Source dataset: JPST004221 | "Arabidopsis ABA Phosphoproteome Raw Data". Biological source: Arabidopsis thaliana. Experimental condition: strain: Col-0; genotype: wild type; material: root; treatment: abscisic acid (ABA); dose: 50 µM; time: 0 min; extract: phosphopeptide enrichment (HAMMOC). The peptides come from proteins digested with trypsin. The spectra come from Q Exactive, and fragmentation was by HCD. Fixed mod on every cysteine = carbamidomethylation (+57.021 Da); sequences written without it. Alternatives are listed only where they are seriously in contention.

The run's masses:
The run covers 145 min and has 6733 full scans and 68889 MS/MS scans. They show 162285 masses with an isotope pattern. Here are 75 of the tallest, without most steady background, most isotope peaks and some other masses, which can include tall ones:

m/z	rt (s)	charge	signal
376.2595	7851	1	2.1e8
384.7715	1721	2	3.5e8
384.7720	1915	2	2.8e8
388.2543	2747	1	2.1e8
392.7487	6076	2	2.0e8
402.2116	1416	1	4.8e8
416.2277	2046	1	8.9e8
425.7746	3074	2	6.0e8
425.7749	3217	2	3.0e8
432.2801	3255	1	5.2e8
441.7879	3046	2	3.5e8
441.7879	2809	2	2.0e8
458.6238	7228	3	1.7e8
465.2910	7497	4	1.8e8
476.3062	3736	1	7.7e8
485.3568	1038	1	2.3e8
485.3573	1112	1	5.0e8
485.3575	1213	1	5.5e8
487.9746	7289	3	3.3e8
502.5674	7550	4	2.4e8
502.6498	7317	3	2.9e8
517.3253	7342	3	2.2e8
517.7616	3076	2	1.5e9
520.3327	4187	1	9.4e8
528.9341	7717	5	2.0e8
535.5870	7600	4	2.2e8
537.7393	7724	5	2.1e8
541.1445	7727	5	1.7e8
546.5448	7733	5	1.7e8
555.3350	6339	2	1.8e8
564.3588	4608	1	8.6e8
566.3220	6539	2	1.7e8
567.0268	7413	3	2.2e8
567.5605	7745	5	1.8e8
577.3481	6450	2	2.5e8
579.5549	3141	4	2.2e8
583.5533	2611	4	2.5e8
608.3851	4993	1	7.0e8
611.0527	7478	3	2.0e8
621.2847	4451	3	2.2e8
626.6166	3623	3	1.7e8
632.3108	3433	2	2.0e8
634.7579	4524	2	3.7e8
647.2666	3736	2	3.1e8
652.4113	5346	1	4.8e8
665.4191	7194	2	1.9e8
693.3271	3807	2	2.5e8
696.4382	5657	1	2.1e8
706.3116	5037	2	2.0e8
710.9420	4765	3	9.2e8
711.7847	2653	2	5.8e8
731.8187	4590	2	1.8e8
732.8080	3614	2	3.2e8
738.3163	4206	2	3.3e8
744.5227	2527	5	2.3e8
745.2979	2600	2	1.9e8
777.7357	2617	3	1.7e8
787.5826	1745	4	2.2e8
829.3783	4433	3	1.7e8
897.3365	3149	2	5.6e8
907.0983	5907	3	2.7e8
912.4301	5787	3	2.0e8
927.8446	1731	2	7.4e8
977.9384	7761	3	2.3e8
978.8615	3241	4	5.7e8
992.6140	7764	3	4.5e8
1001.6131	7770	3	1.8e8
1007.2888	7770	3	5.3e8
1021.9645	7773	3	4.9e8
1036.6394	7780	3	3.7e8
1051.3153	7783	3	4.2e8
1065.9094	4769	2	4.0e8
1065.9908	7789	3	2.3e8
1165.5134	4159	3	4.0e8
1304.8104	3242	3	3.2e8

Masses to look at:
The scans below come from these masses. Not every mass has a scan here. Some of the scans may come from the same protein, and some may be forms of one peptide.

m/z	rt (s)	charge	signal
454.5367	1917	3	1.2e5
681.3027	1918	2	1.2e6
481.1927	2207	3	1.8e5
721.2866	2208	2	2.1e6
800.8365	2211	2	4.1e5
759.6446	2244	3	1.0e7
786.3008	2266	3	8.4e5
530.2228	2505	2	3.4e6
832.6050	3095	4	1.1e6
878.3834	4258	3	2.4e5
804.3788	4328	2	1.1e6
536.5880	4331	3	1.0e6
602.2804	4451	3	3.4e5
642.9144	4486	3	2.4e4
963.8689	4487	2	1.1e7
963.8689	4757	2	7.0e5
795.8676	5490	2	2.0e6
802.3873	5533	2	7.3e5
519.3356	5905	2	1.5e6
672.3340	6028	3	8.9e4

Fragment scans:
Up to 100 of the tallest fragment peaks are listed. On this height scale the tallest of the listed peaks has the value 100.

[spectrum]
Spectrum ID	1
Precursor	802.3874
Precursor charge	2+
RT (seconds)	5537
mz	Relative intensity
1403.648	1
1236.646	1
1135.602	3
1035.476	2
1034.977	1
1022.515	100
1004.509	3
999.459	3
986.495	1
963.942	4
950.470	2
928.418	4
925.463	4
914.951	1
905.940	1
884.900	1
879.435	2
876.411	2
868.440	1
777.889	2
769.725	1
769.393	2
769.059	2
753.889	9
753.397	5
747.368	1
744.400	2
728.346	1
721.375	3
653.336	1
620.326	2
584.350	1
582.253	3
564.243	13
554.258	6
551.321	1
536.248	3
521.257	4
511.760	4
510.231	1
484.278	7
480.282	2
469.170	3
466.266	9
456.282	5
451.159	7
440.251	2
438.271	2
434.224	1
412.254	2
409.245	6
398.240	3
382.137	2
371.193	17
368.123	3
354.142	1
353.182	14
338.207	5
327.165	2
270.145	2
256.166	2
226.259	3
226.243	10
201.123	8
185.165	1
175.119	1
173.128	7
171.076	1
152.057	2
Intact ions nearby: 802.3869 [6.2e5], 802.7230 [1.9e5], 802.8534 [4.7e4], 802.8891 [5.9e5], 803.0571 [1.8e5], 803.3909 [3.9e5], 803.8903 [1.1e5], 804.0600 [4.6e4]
Peak assignments:
  434.224 y4
  521.257 y5 +S
  620.326 y6 +V
  721.375 y7 +T
  868.440 y8 +F
  925.463 y9 +G
  1022.515 y10 +P
  511.760 y10(2+)
  1135.602 y11 +I
  1236.646 y12 +T
  1403.648 y13 +S(ph)
  201.123 b2 +SI
  368.123 b3 +S(ph)
  469.170 b4 +T
  582.253 b5 +I
  1004.509 y10-H2O
  653.336 y13-H3PO4(2+)
  270.145 b3-H3PO4
  371.193 b4-H3PO4
  451.159 b4-H2O
  484.278 b5-H3PO4
  564.243 b5-H2O
  173.128 a2
  554.258 a5
  753.397 prec-H3PO4(2+)
  382.137 int IS(ph)T
Putative IDs: {"SIS(ph)TIPGFTVSSAEK": "very strong, 99%"}

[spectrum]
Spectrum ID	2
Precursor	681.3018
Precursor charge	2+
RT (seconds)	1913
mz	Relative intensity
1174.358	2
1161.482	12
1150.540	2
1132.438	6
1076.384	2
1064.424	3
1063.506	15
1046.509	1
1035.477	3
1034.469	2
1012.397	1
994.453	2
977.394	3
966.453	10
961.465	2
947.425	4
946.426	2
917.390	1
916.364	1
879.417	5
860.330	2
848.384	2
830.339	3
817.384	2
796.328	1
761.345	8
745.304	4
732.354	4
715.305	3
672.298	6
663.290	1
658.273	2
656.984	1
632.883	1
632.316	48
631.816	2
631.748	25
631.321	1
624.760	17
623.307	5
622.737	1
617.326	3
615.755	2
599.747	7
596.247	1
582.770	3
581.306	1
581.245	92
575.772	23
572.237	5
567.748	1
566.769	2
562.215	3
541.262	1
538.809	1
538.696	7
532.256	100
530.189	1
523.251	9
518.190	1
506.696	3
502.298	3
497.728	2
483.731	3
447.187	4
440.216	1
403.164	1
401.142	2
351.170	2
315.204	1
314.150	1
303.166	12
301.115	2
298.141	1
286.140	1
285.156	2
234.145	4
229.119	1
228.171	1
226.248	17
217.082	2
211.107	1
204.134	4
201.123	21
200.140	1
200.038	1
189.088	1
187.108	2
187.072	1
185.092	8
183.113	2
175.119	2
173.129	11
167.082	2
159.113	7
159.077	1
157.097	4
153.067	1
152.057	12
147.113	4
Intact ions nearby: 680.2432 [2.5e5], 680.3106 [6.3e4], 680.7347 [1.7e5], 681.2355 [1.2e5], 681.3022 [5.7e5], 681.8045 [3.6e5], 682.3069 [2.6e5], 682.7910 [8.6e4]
Peak assignments:
  147.113 y1 +K
  234.145 y2 +S
  401.142 y3 +S(ph)
  715.305 y6 +DAK
  977.394 y8 +FD
  1064.424 y9 +S
  1161.482 y10 +P
  581.245 y10(2+)
  624.760 y11(2+) +S
  201.123 b2 +IS
  961.465 b9
  303.166 y3-H3PO4
  502.298 y5-H3PO4
  617.326 y6-H3PO4
  732.354 y7-H3PO4
  879.417 y8-H3PO4
  440.216 y8-H3PO4(2+)
  966.453 y9-H3PO4
  483.731 y9-H3PO4(2+)
  1063.506 y10-H3PO4
  532.256 y10-H3PO4(2+)
  572.237 y10-H2O(2+)
  1150.540 y11-H3PO4
  575.772 y11-H3PO4(2+)
  615.755 y11-H2O(2+)
  183.113 b2-H2O
  173.129 a2
  632.316 prec-H3PO4(2+)
  672.298 prec-H2O(2+)
  157.097 int SP-CO
  159.077 int DA-CO
  167.082 int SP-H2O
  185.092 int SP
  187.072 int DA
  200.140 int AK
  447.187 int PSFD
  562.215 int PSFDD
Putative IDs: {"ISPSFDDAKS(ph)SK": "strong, 85%", "ISPSFDDAKSS(ph)K": "very weak, 10%"}
The site of the modification is ambiguous.

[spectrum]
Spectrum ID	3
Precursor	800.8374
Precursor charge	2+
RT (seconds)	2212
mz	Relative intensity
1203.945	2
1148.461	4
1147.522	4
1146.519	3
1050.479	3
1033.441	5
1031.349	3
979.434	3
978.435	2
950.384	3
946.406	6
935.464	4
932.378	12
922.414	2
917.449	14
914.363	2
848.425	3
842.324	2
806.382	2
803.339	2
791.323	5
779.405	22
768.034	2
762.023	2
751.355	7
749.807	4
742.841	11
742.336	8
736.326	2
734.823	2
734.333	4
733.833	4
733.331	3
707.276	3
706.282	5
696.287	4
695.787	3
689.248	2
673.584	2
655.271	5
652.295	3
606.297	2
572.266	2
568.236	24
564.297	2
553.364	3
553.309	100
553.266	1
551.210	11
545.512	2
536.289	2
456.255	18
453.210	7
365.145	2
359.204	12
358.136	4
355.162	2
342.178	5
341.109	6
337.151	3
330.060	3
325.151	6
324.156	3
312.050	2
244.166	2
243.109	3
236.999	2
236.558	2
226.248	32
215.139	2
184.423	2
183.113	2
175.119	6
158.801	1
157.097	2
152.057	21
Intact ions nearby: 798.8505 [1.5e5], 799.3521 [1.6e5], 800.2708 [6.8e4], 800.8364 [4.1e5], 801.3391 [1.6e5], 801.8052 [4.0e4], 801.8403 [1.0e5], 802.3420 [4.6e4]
Peak assignments:
  175.119 y1 +R
  359.204 y3 +PS
  456.255 y4 +P
  553.309 y5 +P
  779.405 y7 +PE
  946.406 y8 +S(ph)
  1033.441 y9 +S
  1148.461 y10 +D
  695.787 y12(2+) +NQ
  325.151 b3 +(pyro)-QVN
  453.210 b4 +Q
  568.236 b5 +D
  655.271 b6 +S
  342.178 y3-NH3
  536.289 y5-NH3
  848.425 y8-H3PO4
  935.464 y9-H3PO4
  1050.479 y10-H3PO4
  551.210 b5-NH3
  950.384 b9-H3PO4
  183.113 a2
  243.109 int NQ
  324.156 int PEP
  358.136 int NQD
  696.287 y12(2+) isotope
Putative IDs: {"(pyro)-QVNQDSS(ph)PEPPPSR": "very strong, 99%"}

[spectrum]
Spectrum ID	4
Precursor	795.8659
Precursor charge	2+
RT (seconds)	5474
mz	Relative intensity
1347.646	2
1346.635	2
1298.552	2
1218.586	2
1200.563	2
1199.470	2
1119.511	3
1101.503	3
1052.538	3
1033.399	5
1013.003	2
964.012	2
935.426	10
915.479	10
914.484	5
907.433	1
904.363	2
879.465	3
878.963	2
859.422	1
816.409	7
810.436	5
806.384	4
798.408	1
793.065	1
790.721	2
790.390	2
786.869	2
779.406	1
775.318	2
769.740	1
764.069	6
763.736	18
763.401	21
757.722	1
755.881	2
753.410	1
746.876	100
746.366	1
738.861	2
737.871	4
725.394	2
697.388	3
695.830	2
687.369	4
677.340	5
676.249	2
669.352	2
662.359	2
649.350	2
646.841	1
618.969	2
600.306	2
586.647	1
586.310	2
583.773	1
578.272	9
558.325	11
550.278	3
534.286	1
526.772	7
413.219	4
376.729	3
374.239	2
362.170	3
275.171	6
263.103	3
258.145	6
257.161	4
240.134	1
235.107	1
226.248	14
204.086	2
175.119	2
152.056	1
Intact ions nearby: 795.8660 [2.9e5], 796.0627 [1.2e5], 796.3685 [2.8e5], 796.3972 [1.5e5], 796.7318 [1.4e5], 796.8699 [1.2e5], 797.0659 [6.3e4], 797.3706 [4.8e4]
Peak assignments:
  275.171 y2 +QK
  374.239 y3 +V
  558.325 y5 +PS
  687.369 y6 +E
  816.409 y7 +E
  915.479 y8 +V
  1052.538 y9 +H
  526.772 y9(2+)
  600.306 y10(2+) +F
  676.249 b5
  775.318 b6 +V
  904.363 b7 +E
  1033.399 b8 +E
  257.161 y2-H2O
  258.145 y2-NH3
  669.352 y6-H2O
  578.272 b5-H3PO4
  677.340 b6-H3PO4
  806.384 b7-H3PO4
  935.426 b8-H3PO4
  1119.511 b10-H3PO4
  1199.470 b10-H2O
  1218.586 b11-H3PO4
  1298.552 b11-H2O
  1346.635 b12-H3PO4
  746.876 prec-H3PO4(2+)
  1347.646 b12-H3PO4 isotope
Putative IDs: {"(pyro)-QLS(ph)FHVEEPSVQK": "very strong, 99%"}

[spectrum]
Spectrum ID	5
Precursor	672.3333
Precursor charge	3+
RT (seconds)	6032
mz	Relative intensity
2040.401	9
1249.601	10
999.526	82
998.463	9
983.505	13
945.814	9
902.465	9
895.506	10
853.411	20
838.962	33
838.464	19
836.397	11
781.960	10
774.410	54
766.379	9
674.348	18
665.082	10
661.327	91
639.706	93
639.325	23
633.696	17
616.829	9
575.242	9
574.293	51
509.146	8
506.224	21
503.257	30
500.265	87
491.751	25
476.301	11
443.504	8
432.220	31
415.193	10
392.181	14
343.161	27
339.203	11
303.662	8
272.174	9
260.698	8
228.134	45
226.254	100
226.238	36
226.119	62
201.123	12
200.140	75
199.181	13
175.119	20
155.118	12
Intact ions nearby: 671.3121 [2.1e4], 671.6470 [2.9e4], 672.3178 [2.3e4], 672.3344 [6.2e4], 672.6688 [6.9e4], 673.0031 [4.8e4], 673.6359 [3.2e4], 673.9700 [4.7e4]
Peak assignments:
  432.220 y4
  503.257 y5 +A
  574.293 y6 +A
  661.327 y7 +S
  774.410 y8 +L
  902.465 y9 +Q
  999.526 y10 +P
  500.265 y10(2+)
  228.134 b2 +NI
  343.161 b3 +D
  506.224 b4 +Y
  766.379 b6 +LF
  853.411 b7 +S
  415.193 y4-NH3
  491.751 y10-NH3(2+)
  998.463 b8-H2O
  200.140 a2
  201.123 int LS
  226.119 int PQ
  339.203 int PQL
  392.181 int IDY
Putative IDs: {"NIDYLFSYPQLSAAGNNK": "very strong, 99%"}

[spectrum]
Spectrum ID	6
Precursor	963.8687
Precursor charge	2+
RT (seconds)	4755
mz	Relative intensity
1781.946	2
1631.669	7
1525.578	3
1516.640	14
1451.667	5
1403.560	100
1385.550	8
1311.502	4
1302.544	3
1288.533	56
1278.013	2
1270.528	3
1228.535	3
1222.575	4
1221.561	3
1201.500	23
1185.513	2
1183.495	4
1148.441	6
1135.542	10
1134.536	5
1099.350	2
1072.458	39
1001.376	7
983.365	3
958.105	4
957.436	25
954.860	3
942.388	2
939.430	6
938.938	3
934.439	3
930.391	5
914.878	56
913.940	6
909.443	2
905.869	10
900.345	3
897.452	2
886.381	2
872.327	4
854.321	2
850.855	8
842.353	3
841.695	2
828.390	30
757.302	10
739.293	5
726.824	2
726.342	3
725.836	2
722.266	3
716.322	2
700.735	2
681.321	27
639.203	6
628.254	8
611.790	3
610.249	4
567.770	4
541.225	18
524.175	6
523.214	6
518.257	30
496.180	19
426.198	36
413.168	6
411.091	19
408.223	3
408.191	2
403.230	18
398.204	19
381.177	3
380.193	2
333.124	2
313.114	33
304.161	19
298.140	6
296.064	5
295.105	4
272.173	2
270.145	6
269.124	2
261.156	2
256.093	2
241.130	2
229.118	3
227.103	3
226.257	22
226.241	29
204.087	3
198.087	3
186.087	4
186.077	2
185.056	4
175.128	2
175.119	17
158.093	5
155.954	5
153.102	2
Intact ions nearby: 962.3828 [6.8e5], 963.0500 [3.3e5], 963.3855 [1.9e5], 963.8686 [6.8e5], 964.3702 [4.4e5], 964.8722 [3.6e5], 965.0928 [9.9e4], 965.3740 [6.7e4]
Peak assignments:
  175.119 y1 +R
  304.161 y2 +E
  403.230 y3 +V
  518.257 y4 +D
  681.321 y5 +Y
  828.390 y6 +F
  957.436 y7 +E
  1072.458 y8 +D
  1201.500 y9 +E
  1288.533 y10 +S
  1403.560 y11 +D
  1516.640 y12 +I
  1631.669 y13 +D
  296.064 b3 +GAS(ph)
  411.091 b4 +D
  524.175 b5 +I
  639.203 b6 +D
  1099.350 b10
  158.093 y1-NH3
  1183.495 y9-H2O
  1270.528 y10-H2O
  1385.550 y11-H2O
  850.855 y14-H3PO4(2+)
  198.087 b3-H3PO4
  313.114 b4-H3PO4
  426.198 b5-H3PO4
  541.225 b6-H3PO4
  628.254 b7-H3PO4
  757.302 b8-H3PO4
  872.327 b9-H3PO4
  1001.376 b10-H3PO4
  1148.441 b11-H3PO4
  1311.502 b12-H3PO4
  496.180 a5
  914.878 prec-H3PO4(2+)
  954.860 prec-H2O(2+)
  229.118 int DI
Putative IDs: {"GAS(ph)DIDSEDEFYDVER": "very strong, 99%"}

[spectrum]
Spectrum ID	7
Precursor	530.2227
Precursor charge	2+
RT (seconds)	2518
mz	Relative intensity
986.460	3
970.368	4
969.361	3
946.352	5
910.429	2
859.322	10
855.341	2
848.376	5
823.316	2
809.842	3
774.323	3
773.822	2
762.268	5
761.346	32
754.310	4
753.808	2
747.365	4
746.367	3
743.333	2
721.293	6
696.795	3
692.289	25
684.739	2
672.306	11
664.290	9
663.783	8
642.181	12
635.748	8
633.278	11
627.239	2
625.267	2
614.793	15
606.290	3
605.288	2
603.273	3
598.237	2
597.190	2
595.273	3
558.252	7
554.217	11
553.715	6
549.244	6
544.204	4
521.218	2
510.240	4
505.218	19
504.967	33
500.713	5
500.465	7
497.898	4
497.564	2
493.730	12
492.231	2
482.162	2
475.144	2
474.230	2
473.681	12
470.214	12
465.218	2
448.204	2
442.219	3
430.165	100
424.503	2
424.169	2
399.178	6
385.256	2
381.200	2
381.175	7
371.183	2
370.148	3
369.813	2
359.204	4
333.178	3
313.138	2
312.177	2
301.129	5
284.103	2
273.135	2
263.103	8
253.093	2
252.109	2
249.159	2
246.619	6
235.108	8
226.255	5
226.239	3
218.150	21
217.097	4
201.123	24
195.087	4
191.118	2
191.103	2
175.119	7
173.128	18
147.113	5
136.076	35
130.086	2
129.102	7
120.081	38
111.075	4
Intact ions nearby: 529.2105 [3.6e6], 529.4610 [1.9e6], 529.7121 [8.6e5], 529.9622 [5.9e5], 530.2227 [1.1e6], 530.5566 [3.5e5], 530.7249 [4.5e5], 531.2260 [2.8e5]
Relative to scan 2, the neutral mass is about 302.16 Da lighter. Recurring here: scan 2's b2 and y1. Shifted by that mass, divided by the ion's charge: scan 2's y9 to 762.268 (y6 here), y10 to 859.322 (y7 here), y10(2+) to 430.165 (y7(2+) here), y11(2+) to 473.681 (y8(2+) here).
Peak assignments:
  147.113 y1 +K
  218.150 y2 +A
  333.178 y3 +D
  448.204 y4 +D
  595.273 y5 +F
  762.268 y6 +S(ph)
  859.322 y7 +P
  430.165 y7(2+)
  946.352 y8 +S
  473.681 y8(2+)
  201.123 b2 +IS
  129.102 y1-H2O
  130.086 y1-NH3
  664.290 y6-H3PO4
  761.346 y7-H3PO4
  381.175 y7-H3PO4(2+)
  848.376 y8-H3PO4
  173.128 a2
  521.218 prec-H2O(2+)
  235.108 int FD-CO
  263.103 int FD
  642.181 int PS(ph)FDD
  120.081 F immonium
Putative IDs: {"ISPS(ph)FDDAK": "very strong, 99%"}

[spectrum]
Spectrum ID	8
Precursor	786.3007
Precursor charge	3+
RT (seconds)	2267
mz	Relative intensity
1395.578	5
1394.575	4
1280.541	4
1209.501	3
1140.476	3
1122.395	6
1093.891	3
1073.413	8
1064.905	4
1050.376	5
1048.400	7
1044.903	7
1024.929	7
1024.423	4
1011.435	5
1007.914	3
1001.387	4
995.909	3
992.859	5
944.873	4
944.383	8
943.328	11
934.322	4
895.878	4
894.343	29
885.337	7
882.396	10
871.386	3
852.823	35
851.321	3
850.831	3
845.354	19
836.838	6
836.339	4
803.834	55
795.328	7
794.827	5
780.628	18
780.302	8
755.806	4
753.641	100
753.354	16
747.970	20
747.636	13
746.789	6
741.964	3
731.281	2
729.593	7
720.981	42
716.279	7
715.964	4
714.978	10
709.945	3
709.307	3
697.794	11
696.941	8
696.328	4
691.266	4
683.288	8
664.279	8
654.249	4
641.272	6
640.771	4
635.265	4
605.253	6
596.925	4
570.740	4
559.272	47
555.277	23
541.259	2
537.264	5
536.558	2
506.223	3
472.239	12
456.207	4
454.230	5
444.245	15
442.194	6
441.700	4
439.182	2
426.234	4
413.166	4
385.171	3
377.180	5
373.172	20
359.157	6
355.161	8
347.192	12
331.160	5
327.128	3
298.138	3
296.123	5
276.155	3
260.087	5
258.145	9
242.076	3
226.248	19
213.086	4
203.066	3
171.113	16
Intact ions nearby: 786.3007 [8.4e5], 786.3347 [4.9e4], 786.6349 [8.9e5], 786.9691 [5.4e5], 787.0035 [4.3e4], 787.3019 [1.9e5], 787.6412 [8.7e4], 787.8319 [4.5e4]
Peak assignments:
  276.155 y2 +EK
  347.192 y3 +A
  559.272 y5 +PD
  696.328 y6 +H
  753.354 y7 +G
  377.180 y7(2+)
  882.396 y8 +E
  441.700 y8(2+)
  1011.435 y9 +E
  506.223 y9(2+)
  1140.476 y10 +E
  570.740 y10(2+)
  654.249 y11(2+) +S(ph)
  746.789 y13(2+) +NA
  852.823 y15(2+) +PD
  943.328 y16(2+) +T(ph)
  992.859 y17(2+) +V
  1050.376 y18(2+) +D
  1093.891 y19(2+) +S
  729.593 y19(3+)
  1122.395 y20(2+) +G
  171.113 b2 +LG
  258.145 b3 +S
  373.172 b4 +D
  472.239 b5 +V
  541.259 y5-H2O
  1209.501 y11-H3PO4
  605.253 y11-H3PO4(2+)
  1280.541 y12-H3PO4
  640.771 y12-H3PO4(2+)
  1394.575 y13-H3PO4
  697.794 y13-H3PO4(2+)
  803.834 y15-H3PO4(2+)
  894.343 y16-H3PO4(2+)
  934.322 y16-H2O(2+)
  1001.387 y18-H3PO4(2+)
  1044.903 y19-H3PO4(2+)
  1073.413 y20-H3PO4(2+)
  355.161 b4-H2O
  454.230 b5-H2O
  555.277 b6-H3PO4
  850.831 b16-H3PO4(2+)
  444.245 a5
  753.641 prec-H3PO4(3+)
  780.302 prec-H2O(3+)
  780.628 prec-NH3(3+)
  203.066 int SD
  213.086 int PD
  242.076 int GSD-H2O
  260.087 int GSD
  327.128 int PDN
  359.157 int GSDV
  413.166 int PDAE
  641.272 y12-H3PO4(2+) isotope
  1395.578 y13-H3PO4 isotope
Putative IDs: {"LGSDVT(ph)PDNAS(ph)EEEGHPDAEK": "very strong, 99%"}

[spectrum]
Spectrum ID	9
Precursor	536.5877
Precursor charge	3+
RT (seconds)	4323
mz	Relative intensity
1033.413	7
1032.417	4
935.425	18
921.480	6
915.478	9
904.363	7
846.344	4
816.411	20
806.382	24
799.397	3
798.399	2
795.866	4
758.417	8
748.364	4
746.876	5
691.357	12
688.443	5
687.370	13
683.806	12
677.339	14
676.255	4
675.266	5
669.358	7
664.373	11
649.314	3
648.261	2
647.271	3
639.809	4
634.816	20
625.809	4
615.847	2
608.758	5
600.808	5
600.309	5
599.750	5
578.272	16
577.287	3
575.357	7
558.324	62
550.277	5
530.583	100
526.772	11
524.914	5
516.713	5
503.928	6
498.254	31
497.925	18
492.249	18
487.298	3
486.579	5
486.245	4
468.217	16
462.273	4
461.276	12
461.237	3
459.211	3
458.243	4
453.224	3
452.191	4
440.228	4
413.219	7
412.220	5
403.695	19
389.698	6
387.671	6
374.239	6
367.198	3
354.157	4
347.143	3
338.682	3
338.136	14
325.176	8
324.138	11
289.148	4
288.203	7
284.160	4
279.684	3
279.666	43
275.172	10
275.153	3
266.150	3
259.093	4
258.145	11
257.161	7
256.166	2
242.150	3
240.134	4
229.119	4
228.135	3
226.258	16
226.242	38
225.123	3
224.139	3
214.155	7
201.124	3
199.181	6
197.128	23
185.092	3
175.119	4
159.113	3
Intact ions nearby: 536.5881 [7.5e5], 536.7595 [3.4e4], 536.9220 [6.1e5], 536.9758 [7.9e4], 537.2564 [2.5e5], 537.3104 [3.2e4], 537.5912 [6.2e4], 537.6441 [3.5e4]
Against scan 4, this peptide measures about 17.02 Da heavier. The peaks in common include scan 4's y2, y3, y5, y6, y7, y8, y9(2+) and y10(2+).
Peak assignments:
  275.172 y2 +QK
  374.239 y3 +V
  461.276 y4 +S
  558.324 y5 +P
  279.666 y5(2+)
  687.370 y6 +E
  816.411 y7 +E
  915.478 y8 +V
  458.243 y8(2+)
  526.772 y9(2+) +H
  600.309 y10(2+) +F
  683.806 y11(2+) +S(ph)
  242.150 b2 +QL
  347.143 b5(2+) +S(ph)FH
  257.161 y2-H2O
  258.145 y2-NH3
  669.358 y6-H2O
  798.399 y7-H2O
  634.816 y11-H3PO4(2+)
  691.357 y12-H3PO4(2+)
  224.139 b2-H2O
  225.123 b2-NH3
  675.266 b5-H2O
  676.255 b5-NH3
  338.136 b5-H2O(2+)
  387.671 b6-H2O(2+)
  904.363 b7-NH3
  452.191 b7-H2O(2+)
  1032.417 b8-H2O
  516.713 b8-H2O(2+)
  608.758 b10-H2O(2+)
  214.155 a2
  503.928 prec-H3PO4(3+)
  530.583 prec-H2O(3+)
  185.092 int PS
  201.124 int VE-CO
  228.135 int VQ
  229.119 int VE
  259.093 int EE
  266.150 int PSV-H2O
  284.160 int PSV
  412.220 int PSVQ
  600.808 y10(2+) isotope
Putative IDs: {"QLS(ph)FHVEEPSVQK": "very strong, 99%"}

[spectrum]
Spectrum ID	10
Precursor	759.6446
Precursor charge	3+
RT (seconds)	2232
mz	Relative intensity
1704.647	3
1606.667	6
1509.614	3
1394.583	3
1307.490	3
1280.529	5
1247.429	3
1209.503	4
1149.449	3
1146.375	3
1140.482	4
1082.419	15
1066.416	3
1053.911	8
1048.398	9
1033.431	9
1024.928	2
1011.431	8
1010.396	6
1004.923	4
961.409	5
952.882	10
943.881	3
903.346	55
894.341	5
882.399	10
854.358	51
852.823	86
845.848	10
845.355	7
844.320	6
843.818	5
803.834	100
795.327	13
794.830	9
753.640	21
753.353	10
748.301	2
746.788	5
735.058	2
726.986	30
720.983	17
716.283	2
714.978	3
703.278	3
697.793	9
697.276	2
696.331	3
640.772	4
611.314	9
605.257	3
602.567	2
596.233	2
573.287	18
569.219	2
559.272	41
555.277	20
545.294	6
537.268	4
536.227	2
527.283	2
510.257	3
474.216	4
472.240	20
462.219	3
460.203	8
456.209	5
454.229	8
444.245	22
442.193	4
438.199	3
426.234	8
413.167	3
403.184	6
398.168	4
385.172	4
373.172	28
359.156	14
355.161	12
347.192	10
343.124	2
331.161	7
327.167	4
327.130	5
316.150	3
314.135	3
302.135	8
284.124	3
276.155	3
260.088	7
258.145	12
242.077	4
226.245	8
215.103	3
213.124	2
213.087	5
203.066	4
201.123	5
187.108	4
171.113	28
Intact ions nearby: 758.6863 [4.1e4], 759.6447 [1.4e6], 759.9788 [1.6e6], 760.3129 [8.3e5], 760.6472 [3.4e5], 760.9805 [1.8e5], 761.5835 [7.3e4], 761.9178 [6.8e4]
Compared with scan 8, this peptide measures about 79.97 Da lighter. Shared peaks include that scan's y5, y6, y7, y8, y9, y10, y13(2+) and y15(2+). Shifted by that mass, divided by the ion's charge: that scan's y16(2+) to 903.346, y17(2+) to 952.882, y18(2+) to 1010.396, y19(2+) to 1053.911, y20(2+) to 1082.419.
Peak assignments:
  276.155 y2 +EK
  347.192 y3 +A
  462.219 y4 +D
  559.272 y5 +P
  696.331 y6 +H
  753.353 y7 +G
  882.399 y8 +E
  1011.431 y9 +E
  1140.482 y10 +E
  1307.490 y11 +S(ph)
  746.788 y13(2+) +NA
  1704.647 y15 +PD
  852.823 y15(2+)
  903.346 y16(2+) +T
  952.882 y17(2+) +V
  1010.396 y18(2+) +D
  1053.911 y19(2+) +S
  1082.419 y20(2+) +G
  171.113 b2 +LG
  258.145 b3 +S
  373.172 b4 +D
  472.240 b5 +V
  573.287 b6 +T
  1209.503 y11-H3PO4
  605.257 y11-H3PO4(2+)
  1280.529 y12-H3PO4
  640.772 y12-H3PO4(2+)
  1394.583 y13-H3PO4
  697.793 y13-H3PO4(2+)
  1509.614 y14-H3PO4
  1606.667 y15-H3PO4
  803.834 y15-H3PO4(2+)
  843.818 y15-H2O(2+)
  854.358 y16-H3PO4(2+)
  894.341 y16-H2O(2+)
  943.881 y17-H2O(2+)
  961.409 y18-H3PO4(2+)
  1004.923 y19-H3PO4(2+)
  1033.431 y20-H3PO4(2+)
  355.161 b4-H2O
  454.229 b5-H2O
  555.277 b6-H2O
  444.245 a5
  545.294 a6
  726.986 prec-H3PO4(3+)
  753.640 prec-H2O(3+)
  187.108 int DV-CO
  201.123 int VT
  203.066 int SD
  213.087 int PD
  215.103 int DV
  242.077 int GSD-H2O
  260.088 int GSD
  284.124 int PDA
  302.135 int SDV
  314.135 int TPD
  316.150 int DVT
  327.130 int PDN
  359.156 int GSDV
  398.168 int PDNA
  403.184 int SDVT
  413.167 int PDAE
  844.320 y15-H2O(2+) isotope
Putative IDs: {"LGSDVTPDNAS(ph)EEEGHPDAEK": "very strong, 99%"}

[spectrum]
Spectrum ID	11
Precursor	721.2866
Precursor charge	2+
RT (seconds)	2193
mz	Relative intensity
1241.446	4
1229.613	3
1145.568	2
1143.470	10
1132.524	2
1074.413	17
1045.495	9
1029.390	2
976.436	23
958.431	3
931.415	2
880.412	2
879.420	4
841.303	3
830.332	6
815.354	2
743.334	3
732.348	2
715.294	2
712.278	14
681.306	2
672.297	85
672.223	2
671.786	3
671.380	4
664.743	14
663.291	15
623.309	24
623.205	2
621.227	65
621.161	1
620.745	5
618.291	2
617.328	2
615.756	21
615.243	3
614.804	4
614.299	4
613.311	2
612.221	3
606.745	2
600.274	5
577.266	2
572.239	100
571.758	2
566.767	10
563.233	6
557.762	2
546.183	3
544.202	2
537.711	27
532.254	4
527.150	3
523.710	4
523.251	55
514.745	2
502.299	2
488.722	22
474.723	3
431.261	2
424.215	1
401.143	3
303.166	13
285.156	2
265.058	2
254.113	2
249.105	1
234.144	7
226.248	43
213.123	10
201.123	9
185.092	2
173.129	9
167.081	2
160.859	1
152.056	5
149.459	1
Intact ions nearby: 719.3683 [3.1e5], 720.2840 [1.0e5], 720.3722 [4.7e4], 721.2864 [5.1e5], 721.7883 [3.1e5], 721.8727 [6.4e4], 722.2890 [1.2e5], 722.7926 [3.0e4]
Against scan 2, the neutral mass is about 79.97 Da heavier. Shared peaks include scan 2's b2, y2 and y3. Shifted by that mass, divided by the ion's charge: that scan's y10 to 1241.446, y10(2+) to 621.227, y11(2+) to 664.743.
Peak assignments:
  234.144 y2 +SK
  401.143 y3 +S(ph)
  600.274 y5 +AK
  830.332 y7 +DD
  1241.446 y10 +PS(ph)F
  621.227 y10(2+)
  664.743 y11(2+) +S
  201.123 b2 +IS
  303.166 y3-H3PO4
  431.261 y4-H3PO4
  502.299 y5-H3PO4
  617.328 y6-H3PO4
  732.348 y7-H3PO4
  879.420 y8-H3PO4
  523.710 y9-H3PO4(2+)
  1143.470 y10-H3PO4
  572.239 y10-H3PO4(2+)
  612.221 y10-H2O(2+)
  615.756 y11-H3PO4(2+)
  815.354 b8-H3PO4
  173.129 a2
  672.297 prec-H3PO4(2+)
  712.278 prec-H2O(2+)
  167.081 int SP-H2O
  185.092 int SP
  265.058 int PS(ph)
  527.150 int PS(ph)FD
Putative IDs: {"ISPS(ph)FDDAKS(ph)SK": "strong, 90%", "ISPS(ph)FDDAKSS(ph)K": "very weak, 10%"}
The site of the modification is ambiguous.

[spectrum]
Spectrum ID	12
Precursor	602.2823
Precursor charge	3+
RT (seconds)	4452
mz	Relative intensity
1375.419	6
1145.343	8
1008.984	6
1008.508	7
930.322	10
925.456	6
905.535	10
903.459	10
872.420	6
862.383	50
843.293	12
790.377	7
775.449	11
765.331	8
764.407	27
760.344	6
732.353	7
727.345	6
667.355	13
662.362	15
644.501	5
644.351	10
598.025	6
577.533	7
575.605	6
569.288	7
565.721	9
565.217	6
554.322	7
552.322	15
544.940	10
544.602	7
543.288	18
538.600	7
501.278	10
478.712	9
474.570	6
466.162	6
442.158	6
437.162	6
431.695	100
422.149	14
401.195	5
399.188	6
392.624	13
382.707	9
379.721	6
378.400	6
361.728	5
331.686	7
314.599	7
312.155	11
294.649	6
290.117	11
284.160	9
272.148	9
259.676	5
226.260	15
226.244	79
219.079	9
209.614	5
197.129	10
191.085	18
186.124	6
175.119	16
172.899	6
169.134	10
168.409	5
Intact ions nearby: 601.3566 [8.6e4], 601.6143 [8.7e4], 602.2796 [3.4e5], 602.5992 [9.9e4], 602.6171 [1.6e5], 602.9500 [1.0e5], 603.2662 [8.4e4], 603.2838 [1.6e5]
Peak assignments:
  175.119 y1 +R
  501.278 y4 +PTQ
  765.331 y6 +PS(ph)
  862.383 y7 +P
  431.695 y7(2+)
  219.079 b2 +SM
  290.117 b3 +A
  872.420 b9
  667.355 y6-H3PO4
  764.407 y7-H3PO4
  382.707 y7-H3PO4(2+)
  191.085 a2
  284.160 int SPV
  312.155 int PVD
  399.188 int SPVD
Putative IDs: {"SMALSPVDAAPPS(ph)PTQR": "strong, 90%"}

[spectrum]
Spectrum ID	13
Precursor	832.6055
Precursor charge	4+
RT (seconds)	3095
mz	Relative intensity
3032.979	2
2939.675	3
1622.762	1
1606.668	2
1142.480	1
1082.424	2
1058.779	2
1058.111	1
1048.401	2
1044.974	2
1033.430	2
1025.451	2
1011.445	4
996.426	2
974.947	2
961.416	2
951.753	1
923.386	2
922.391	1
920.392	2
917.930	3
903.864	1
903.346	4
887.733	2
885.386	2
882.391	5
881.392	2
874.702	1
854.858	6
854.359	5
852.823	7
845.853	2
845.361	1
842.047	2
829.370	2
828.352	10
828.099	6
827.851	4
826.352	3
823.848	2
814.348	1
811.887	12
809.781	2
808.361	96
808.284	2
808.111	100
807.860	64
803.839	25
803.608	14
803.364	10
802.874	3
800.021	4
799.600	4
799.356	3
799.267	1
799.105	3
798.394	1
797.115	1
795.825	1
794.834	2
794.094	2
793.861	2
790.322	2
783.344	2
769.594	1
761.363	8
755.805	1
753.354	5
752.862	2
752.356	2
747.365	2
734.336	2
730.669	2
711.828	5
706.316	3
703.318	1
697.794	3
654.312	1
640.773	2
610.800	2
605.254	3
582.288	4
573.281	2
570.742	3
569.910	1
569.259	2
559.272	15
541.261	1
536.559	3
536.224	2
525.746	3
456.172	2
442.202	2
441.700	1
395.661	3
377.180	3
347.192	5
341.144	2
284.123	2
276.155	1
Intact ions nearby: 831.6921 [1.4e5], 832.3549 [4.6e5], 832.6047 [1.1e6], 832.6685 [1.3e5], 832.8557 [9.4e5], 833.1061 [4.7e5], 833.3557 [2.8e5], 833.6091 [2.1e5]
Peak assignments:
  276.155 y2 +EK
  347.192 y3 +A
  559.272 y5 +PD
  753.354 y7 +GH
  377.180 y7(2+)
  882.391 y8 +E
  441.700 y8(2+)
  1011.445 y9 +E
  570.742 y10(2+) +E
  852.823 y15(2+)
  903.346 y16(2+) +T
  1082.424 y20(2+)
  1058.111 y29(3+)
  341.144 b4
  456.172 b5 +D
  569.259 b6 +L
  706.316 b7 +H
  922.391 b9 +TD
  525.746 b10(2+) +K
  582.288 b11(2+) +L
  610.800 b12(2+) +G
  654.312 b13(2+) +S
  711.828 b14(2+) +D
  761.363 b15(2+) +V
  1622.762 b16 +T
  811.887 b16(2+)
  917.930 b18(2+) +PD
  974.947 b19(2+) +N
  923.386 b26(3+)
  541.261 y5-H2O
  605.254 y11-H3PO4(2+)
  640.773 y12-H3PO4(2+)
  697.794 y13-H3PO4(2+)
  1606.668 y15-H3PO4
  803.839 y15-H3PO4(2+)
  854.359 y16-H3PO4(2+)
  1033.430 y20-H3PO4(2+)
  573.281 b11-H2O(2+)
  703.318 b14-NH3(2+)
  752.356 b15-H2O(2+)
  802.874 b16-H2O(2+)
  1044.974 b21-H3PO4(2+)
  807.860 prec-H3PO4(4+)
  827.851 prec-H2O(4+)
  828.099 prec-NH3(4+)
  284.123 int PGE
  442.202 y8(2+) isotope
  752.862 b15-H2O(2+) isotope
  808.111 prec-H3PO4(4+) isotope
  808.361 prec-H3PO4(4+) 2nd isotope
  828.352 prec-NH3(4+) isotope
  854.858 y16-H3PO4(2+) isotope
Putative IDs: {"GPGEDLHTDKLGSDVTPDNAS(ph)EEEGHPDAEK with an M+1 precursor": "very strong, 99%"}

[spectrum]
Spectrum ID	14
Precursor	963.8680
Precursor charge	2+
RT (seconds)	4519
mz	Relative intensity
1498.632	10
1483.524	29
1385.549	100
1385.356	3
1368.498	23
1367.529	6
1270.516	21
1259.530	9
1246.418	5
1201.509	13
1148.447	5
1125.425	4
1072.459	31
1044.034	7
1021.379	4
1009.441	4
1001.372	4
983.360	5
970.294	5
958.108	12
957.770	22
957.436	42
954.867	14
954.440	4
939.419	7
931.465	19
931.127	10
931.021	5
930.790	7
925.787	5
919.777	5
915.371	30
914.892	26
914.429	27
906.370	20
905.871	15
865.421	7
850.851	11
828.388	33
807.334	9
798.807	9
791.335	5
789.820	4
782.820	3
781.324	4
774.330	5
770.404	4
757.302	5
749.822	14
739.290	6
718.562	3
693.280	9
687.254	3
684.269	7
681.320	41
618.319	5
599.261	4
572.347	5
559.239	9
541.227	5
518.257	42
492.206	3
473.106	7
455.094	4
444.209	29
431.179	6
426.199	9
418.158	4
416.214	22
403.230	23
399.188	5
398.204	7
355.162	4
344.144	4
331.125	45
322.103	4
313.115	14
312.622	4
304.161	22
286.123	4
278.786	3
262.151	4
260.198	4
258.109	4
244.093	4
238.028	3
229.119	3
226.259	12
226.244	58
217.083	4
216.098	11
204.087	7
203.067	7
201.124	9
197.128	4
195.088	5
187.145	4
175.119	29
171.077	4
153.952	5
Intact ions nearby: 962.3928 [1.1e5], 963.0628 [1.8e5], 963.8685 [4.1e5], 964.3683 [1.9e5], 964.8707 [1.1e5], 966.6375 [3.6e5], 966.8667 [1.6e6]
Same precursor as scan 6, but 4 min earlier. A modification may sit on another residue here, which would move the fragments between the two sites. Recurring here: that scan's y2, y3, y4, y5, y6, y7, y8 and y9.
Peak assignments:
  175.119 y1 +R
  304.161 y2 +E
  403.230 y3 +V
  518.257 y4 +D
  681.320 y5 +Y
  828.388 y6 +F
  957.436 y7 +E
  1072.459 y8 +D
  1201.509 y9 +E
  1368.498 y10 +S(ph)
  1483.524 y11 +D
  798.807 y12(2+) +I
  216.098 b3 +GAS
  331.125 b4 +D
  444.209 b5 +I
  559.239 b6 +D
  1246.418 b11
  939.419 y7-H2O
  1270.516 y10-H3PO4
  1385.549 y11-H3PO4
  693.280 y11-H3PO4(2+)
  1498.632 y12-H3PO4
  749.822 y12-H3PO4(2+)
  807.334 y13-H3PO4(2+)
  850.851 y14-H3PO4(2+)
  313.115 b4-H2O
  426.199 b5-H2O
  541.227 b6-H2O
  757.302 b8-H3PO4
  1001.372 b10-H3PO4
  1148.447 b11-H3PO4
  416.214 a5
  954.867 prec-H2O(2+)
  201.124 int DI-CO
  203.067 int SD
  229.119 int DI
  344.144 int DID
  431.179 int SDID
Putative IDs: {"GASDIDS(ph)EDEFYDVER": "very strong, 99%"}

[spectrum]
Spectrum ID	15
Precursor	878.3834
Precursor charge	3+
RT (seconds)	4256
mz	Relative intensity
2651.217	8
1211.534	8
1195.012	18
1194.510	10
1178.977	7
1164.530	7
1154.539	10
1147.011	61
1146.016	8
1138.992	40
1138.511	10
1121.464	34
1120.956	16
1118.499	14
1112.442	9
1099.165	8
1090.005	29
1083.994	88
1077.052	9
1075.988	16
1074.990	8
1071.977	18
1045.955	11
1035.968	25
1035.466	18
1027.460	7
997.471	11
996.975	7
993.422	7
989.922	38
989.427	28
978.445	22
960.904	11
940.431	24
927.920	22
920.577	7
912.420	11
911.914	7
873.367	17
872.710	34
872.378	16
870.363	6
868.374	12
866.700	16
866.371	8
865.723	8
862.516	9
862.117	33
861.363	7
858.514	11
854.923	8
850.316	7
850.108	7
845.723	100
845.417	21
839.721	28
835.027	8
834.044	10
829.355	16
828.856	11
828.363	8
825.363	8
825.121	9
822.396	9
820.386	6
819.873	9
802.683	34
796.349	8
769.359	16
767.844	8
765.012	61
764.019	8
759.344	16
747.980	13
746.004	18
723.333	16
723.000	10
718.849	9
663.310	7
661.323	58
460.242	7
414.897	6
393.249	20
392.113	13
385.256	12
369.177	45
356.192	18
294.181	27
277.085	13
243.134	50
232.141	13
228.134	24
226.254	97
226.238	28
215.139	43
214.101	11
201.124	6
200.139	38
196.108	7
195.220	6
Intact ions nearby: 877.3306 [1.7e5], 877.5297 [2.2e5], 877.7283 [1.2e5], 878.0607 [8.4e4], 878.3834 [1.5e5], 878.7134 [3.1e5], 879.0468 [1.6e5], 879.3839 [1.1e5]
Peak assignments:
  294.181 y2 +FK
  393.249 y3 +V
  822.396 y7
  661.323 y11(2+)
  769.359 y13(2+) +TD
  927.920 y16(2+) +TSE
  978.445 y17(2+) +T
  1035.466 y18(2+) +N
  1083.994 y19(2+) +P
  243.134 b2 +LE
  825.363 y14-NH3(2+)
  1074.990 y19-H2O(2+)
  1118.499 y20-H3PO4(2+)
  1147.011 y21-H3PO4(2+)
  1211.534 y22-H3PO4(2+)
  369.177 b4-H3PO4
  1112.442 b20-NH3(2+)
  215.139 a2
  845.723 prec-H3PO4(3+)
  872.378 prec-H2O(3+)
  872.710 prec-NH3(3+)
  1035.968 y18(2+) isotope
Putative IDs: {"LEGS(ph)PNTTSETDLRDDENADVFK": "very strong, 99%"}

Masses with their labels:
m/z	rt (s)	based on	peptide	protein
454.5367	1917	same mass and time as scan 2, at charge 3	ISPSFDDAKS(ph)SK (site uncertain)	Ypt/Rab-GAP domain of gyp1p superfamily protein (F4JF82)
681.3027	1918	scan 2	ISPSFDDAKS(ph)SK (site uncertain)	Ypt/Rab-GAP domain of gyp1p superfamily protein (F4JF82)
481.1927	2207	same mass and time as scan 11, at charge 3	ISPS(ph)FDDAKS(ph)SK (site uncertain)	Ypt/Rab-GAP domain of gyp1p superfamily protein (F4JF82)
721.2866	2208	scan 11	ISPS(ph)FDDAKS(ph)SK (site uncertain)	Ypt/Rab-GAP domain of gyp1p superfamily protein (F4JF82)
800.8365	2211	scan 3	(pyro)-QVNQDSS(ph)PEPPPSR	Ypt/Rab-GAP domain of gyp1p superfamily protein (F4JF82)
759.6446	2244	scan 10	LGSDVTPDNAS(ph)EEEGHPDAEK	Ypt/Rab-GAP domain of gyp1p superfamily protein (F4JF82)
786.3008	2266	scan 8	LGSDVT(ph)PDNAS(ph)EEEGHPDAEK	Ypt/Rab-GAP domain of gyp1p superfamily protein (F4JF82)
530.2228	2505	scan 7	ISPS(ph)FDDAK	Ypt/Rab-GAP domain of gyp1p superfamily protein (F4JF82)
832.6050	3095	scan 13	GPGEDLHTDKLGSDVTPDNAS(ph)EEEGHPDAEK with an M+1 precursor	Ypt/Rab-GAP domain of gyp1p superfamily protein (F4JF82)
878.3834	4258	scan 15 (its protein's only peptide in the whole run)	LEGS(ph)PNTTSETDLRDDENADVFK	COG3 (rests on one peptide)
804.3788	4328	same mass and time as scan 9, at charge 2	QLS(ph)FHVEEPSVQK	FAB1A
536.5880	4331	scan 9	QLS(ph)FHVEEPSVQK	FAB1A
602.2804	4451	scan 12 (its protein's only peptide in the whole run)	SMALSPVDAAPPS(ph)PTQR	ARIA (rests on one peptide)
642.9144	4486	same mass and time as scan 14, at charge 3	GASDIDS(ph)EDEFYDVER	Ypt/Rab-GAP domain of gyp1p superfamily protein (F4JF82)
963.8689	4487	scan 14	GASDIDS(ph)EDEFYDVER	Ypt/Rab-GAP domain of gyp1p superfamily protein (F4JF82)
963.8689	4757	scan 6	GAS(ph)DIDSEDEFYDVER	Ypt/Rab-GAP domain of gyp1p superfamily protein (F4JF82)
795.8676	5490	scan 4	(pyro)-QLS(ph)FHVEEPSVQK	FAB1A
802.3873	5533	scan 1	SIS(ph)TIPGFTVSSAEK	FAB1A
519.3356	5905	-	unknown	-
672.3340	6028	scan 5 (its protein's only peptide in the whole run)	NIDYLFSYPQLSAAGNNK	GUX5 (rests on one peptide)

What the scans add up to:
- Scans 1, 4 and 9: 2 peptides of 1-phosphatidylinositol-3-phosphate 5-kinase FAB1A (FAB1A, Q0WUR5). These scans cover residues 672-686 and 760-772 of its 1757 residues.
- Scans 2, 3, 6, 7, 8, 10, 11, 13 and 14: 6 peptides of Ypt/Rab-GAP domain of gyp1p superfamily protein (At3g55020, F4JF82). These scans cover residues 101-131, 175-202 and 752-765 of its 819 residues.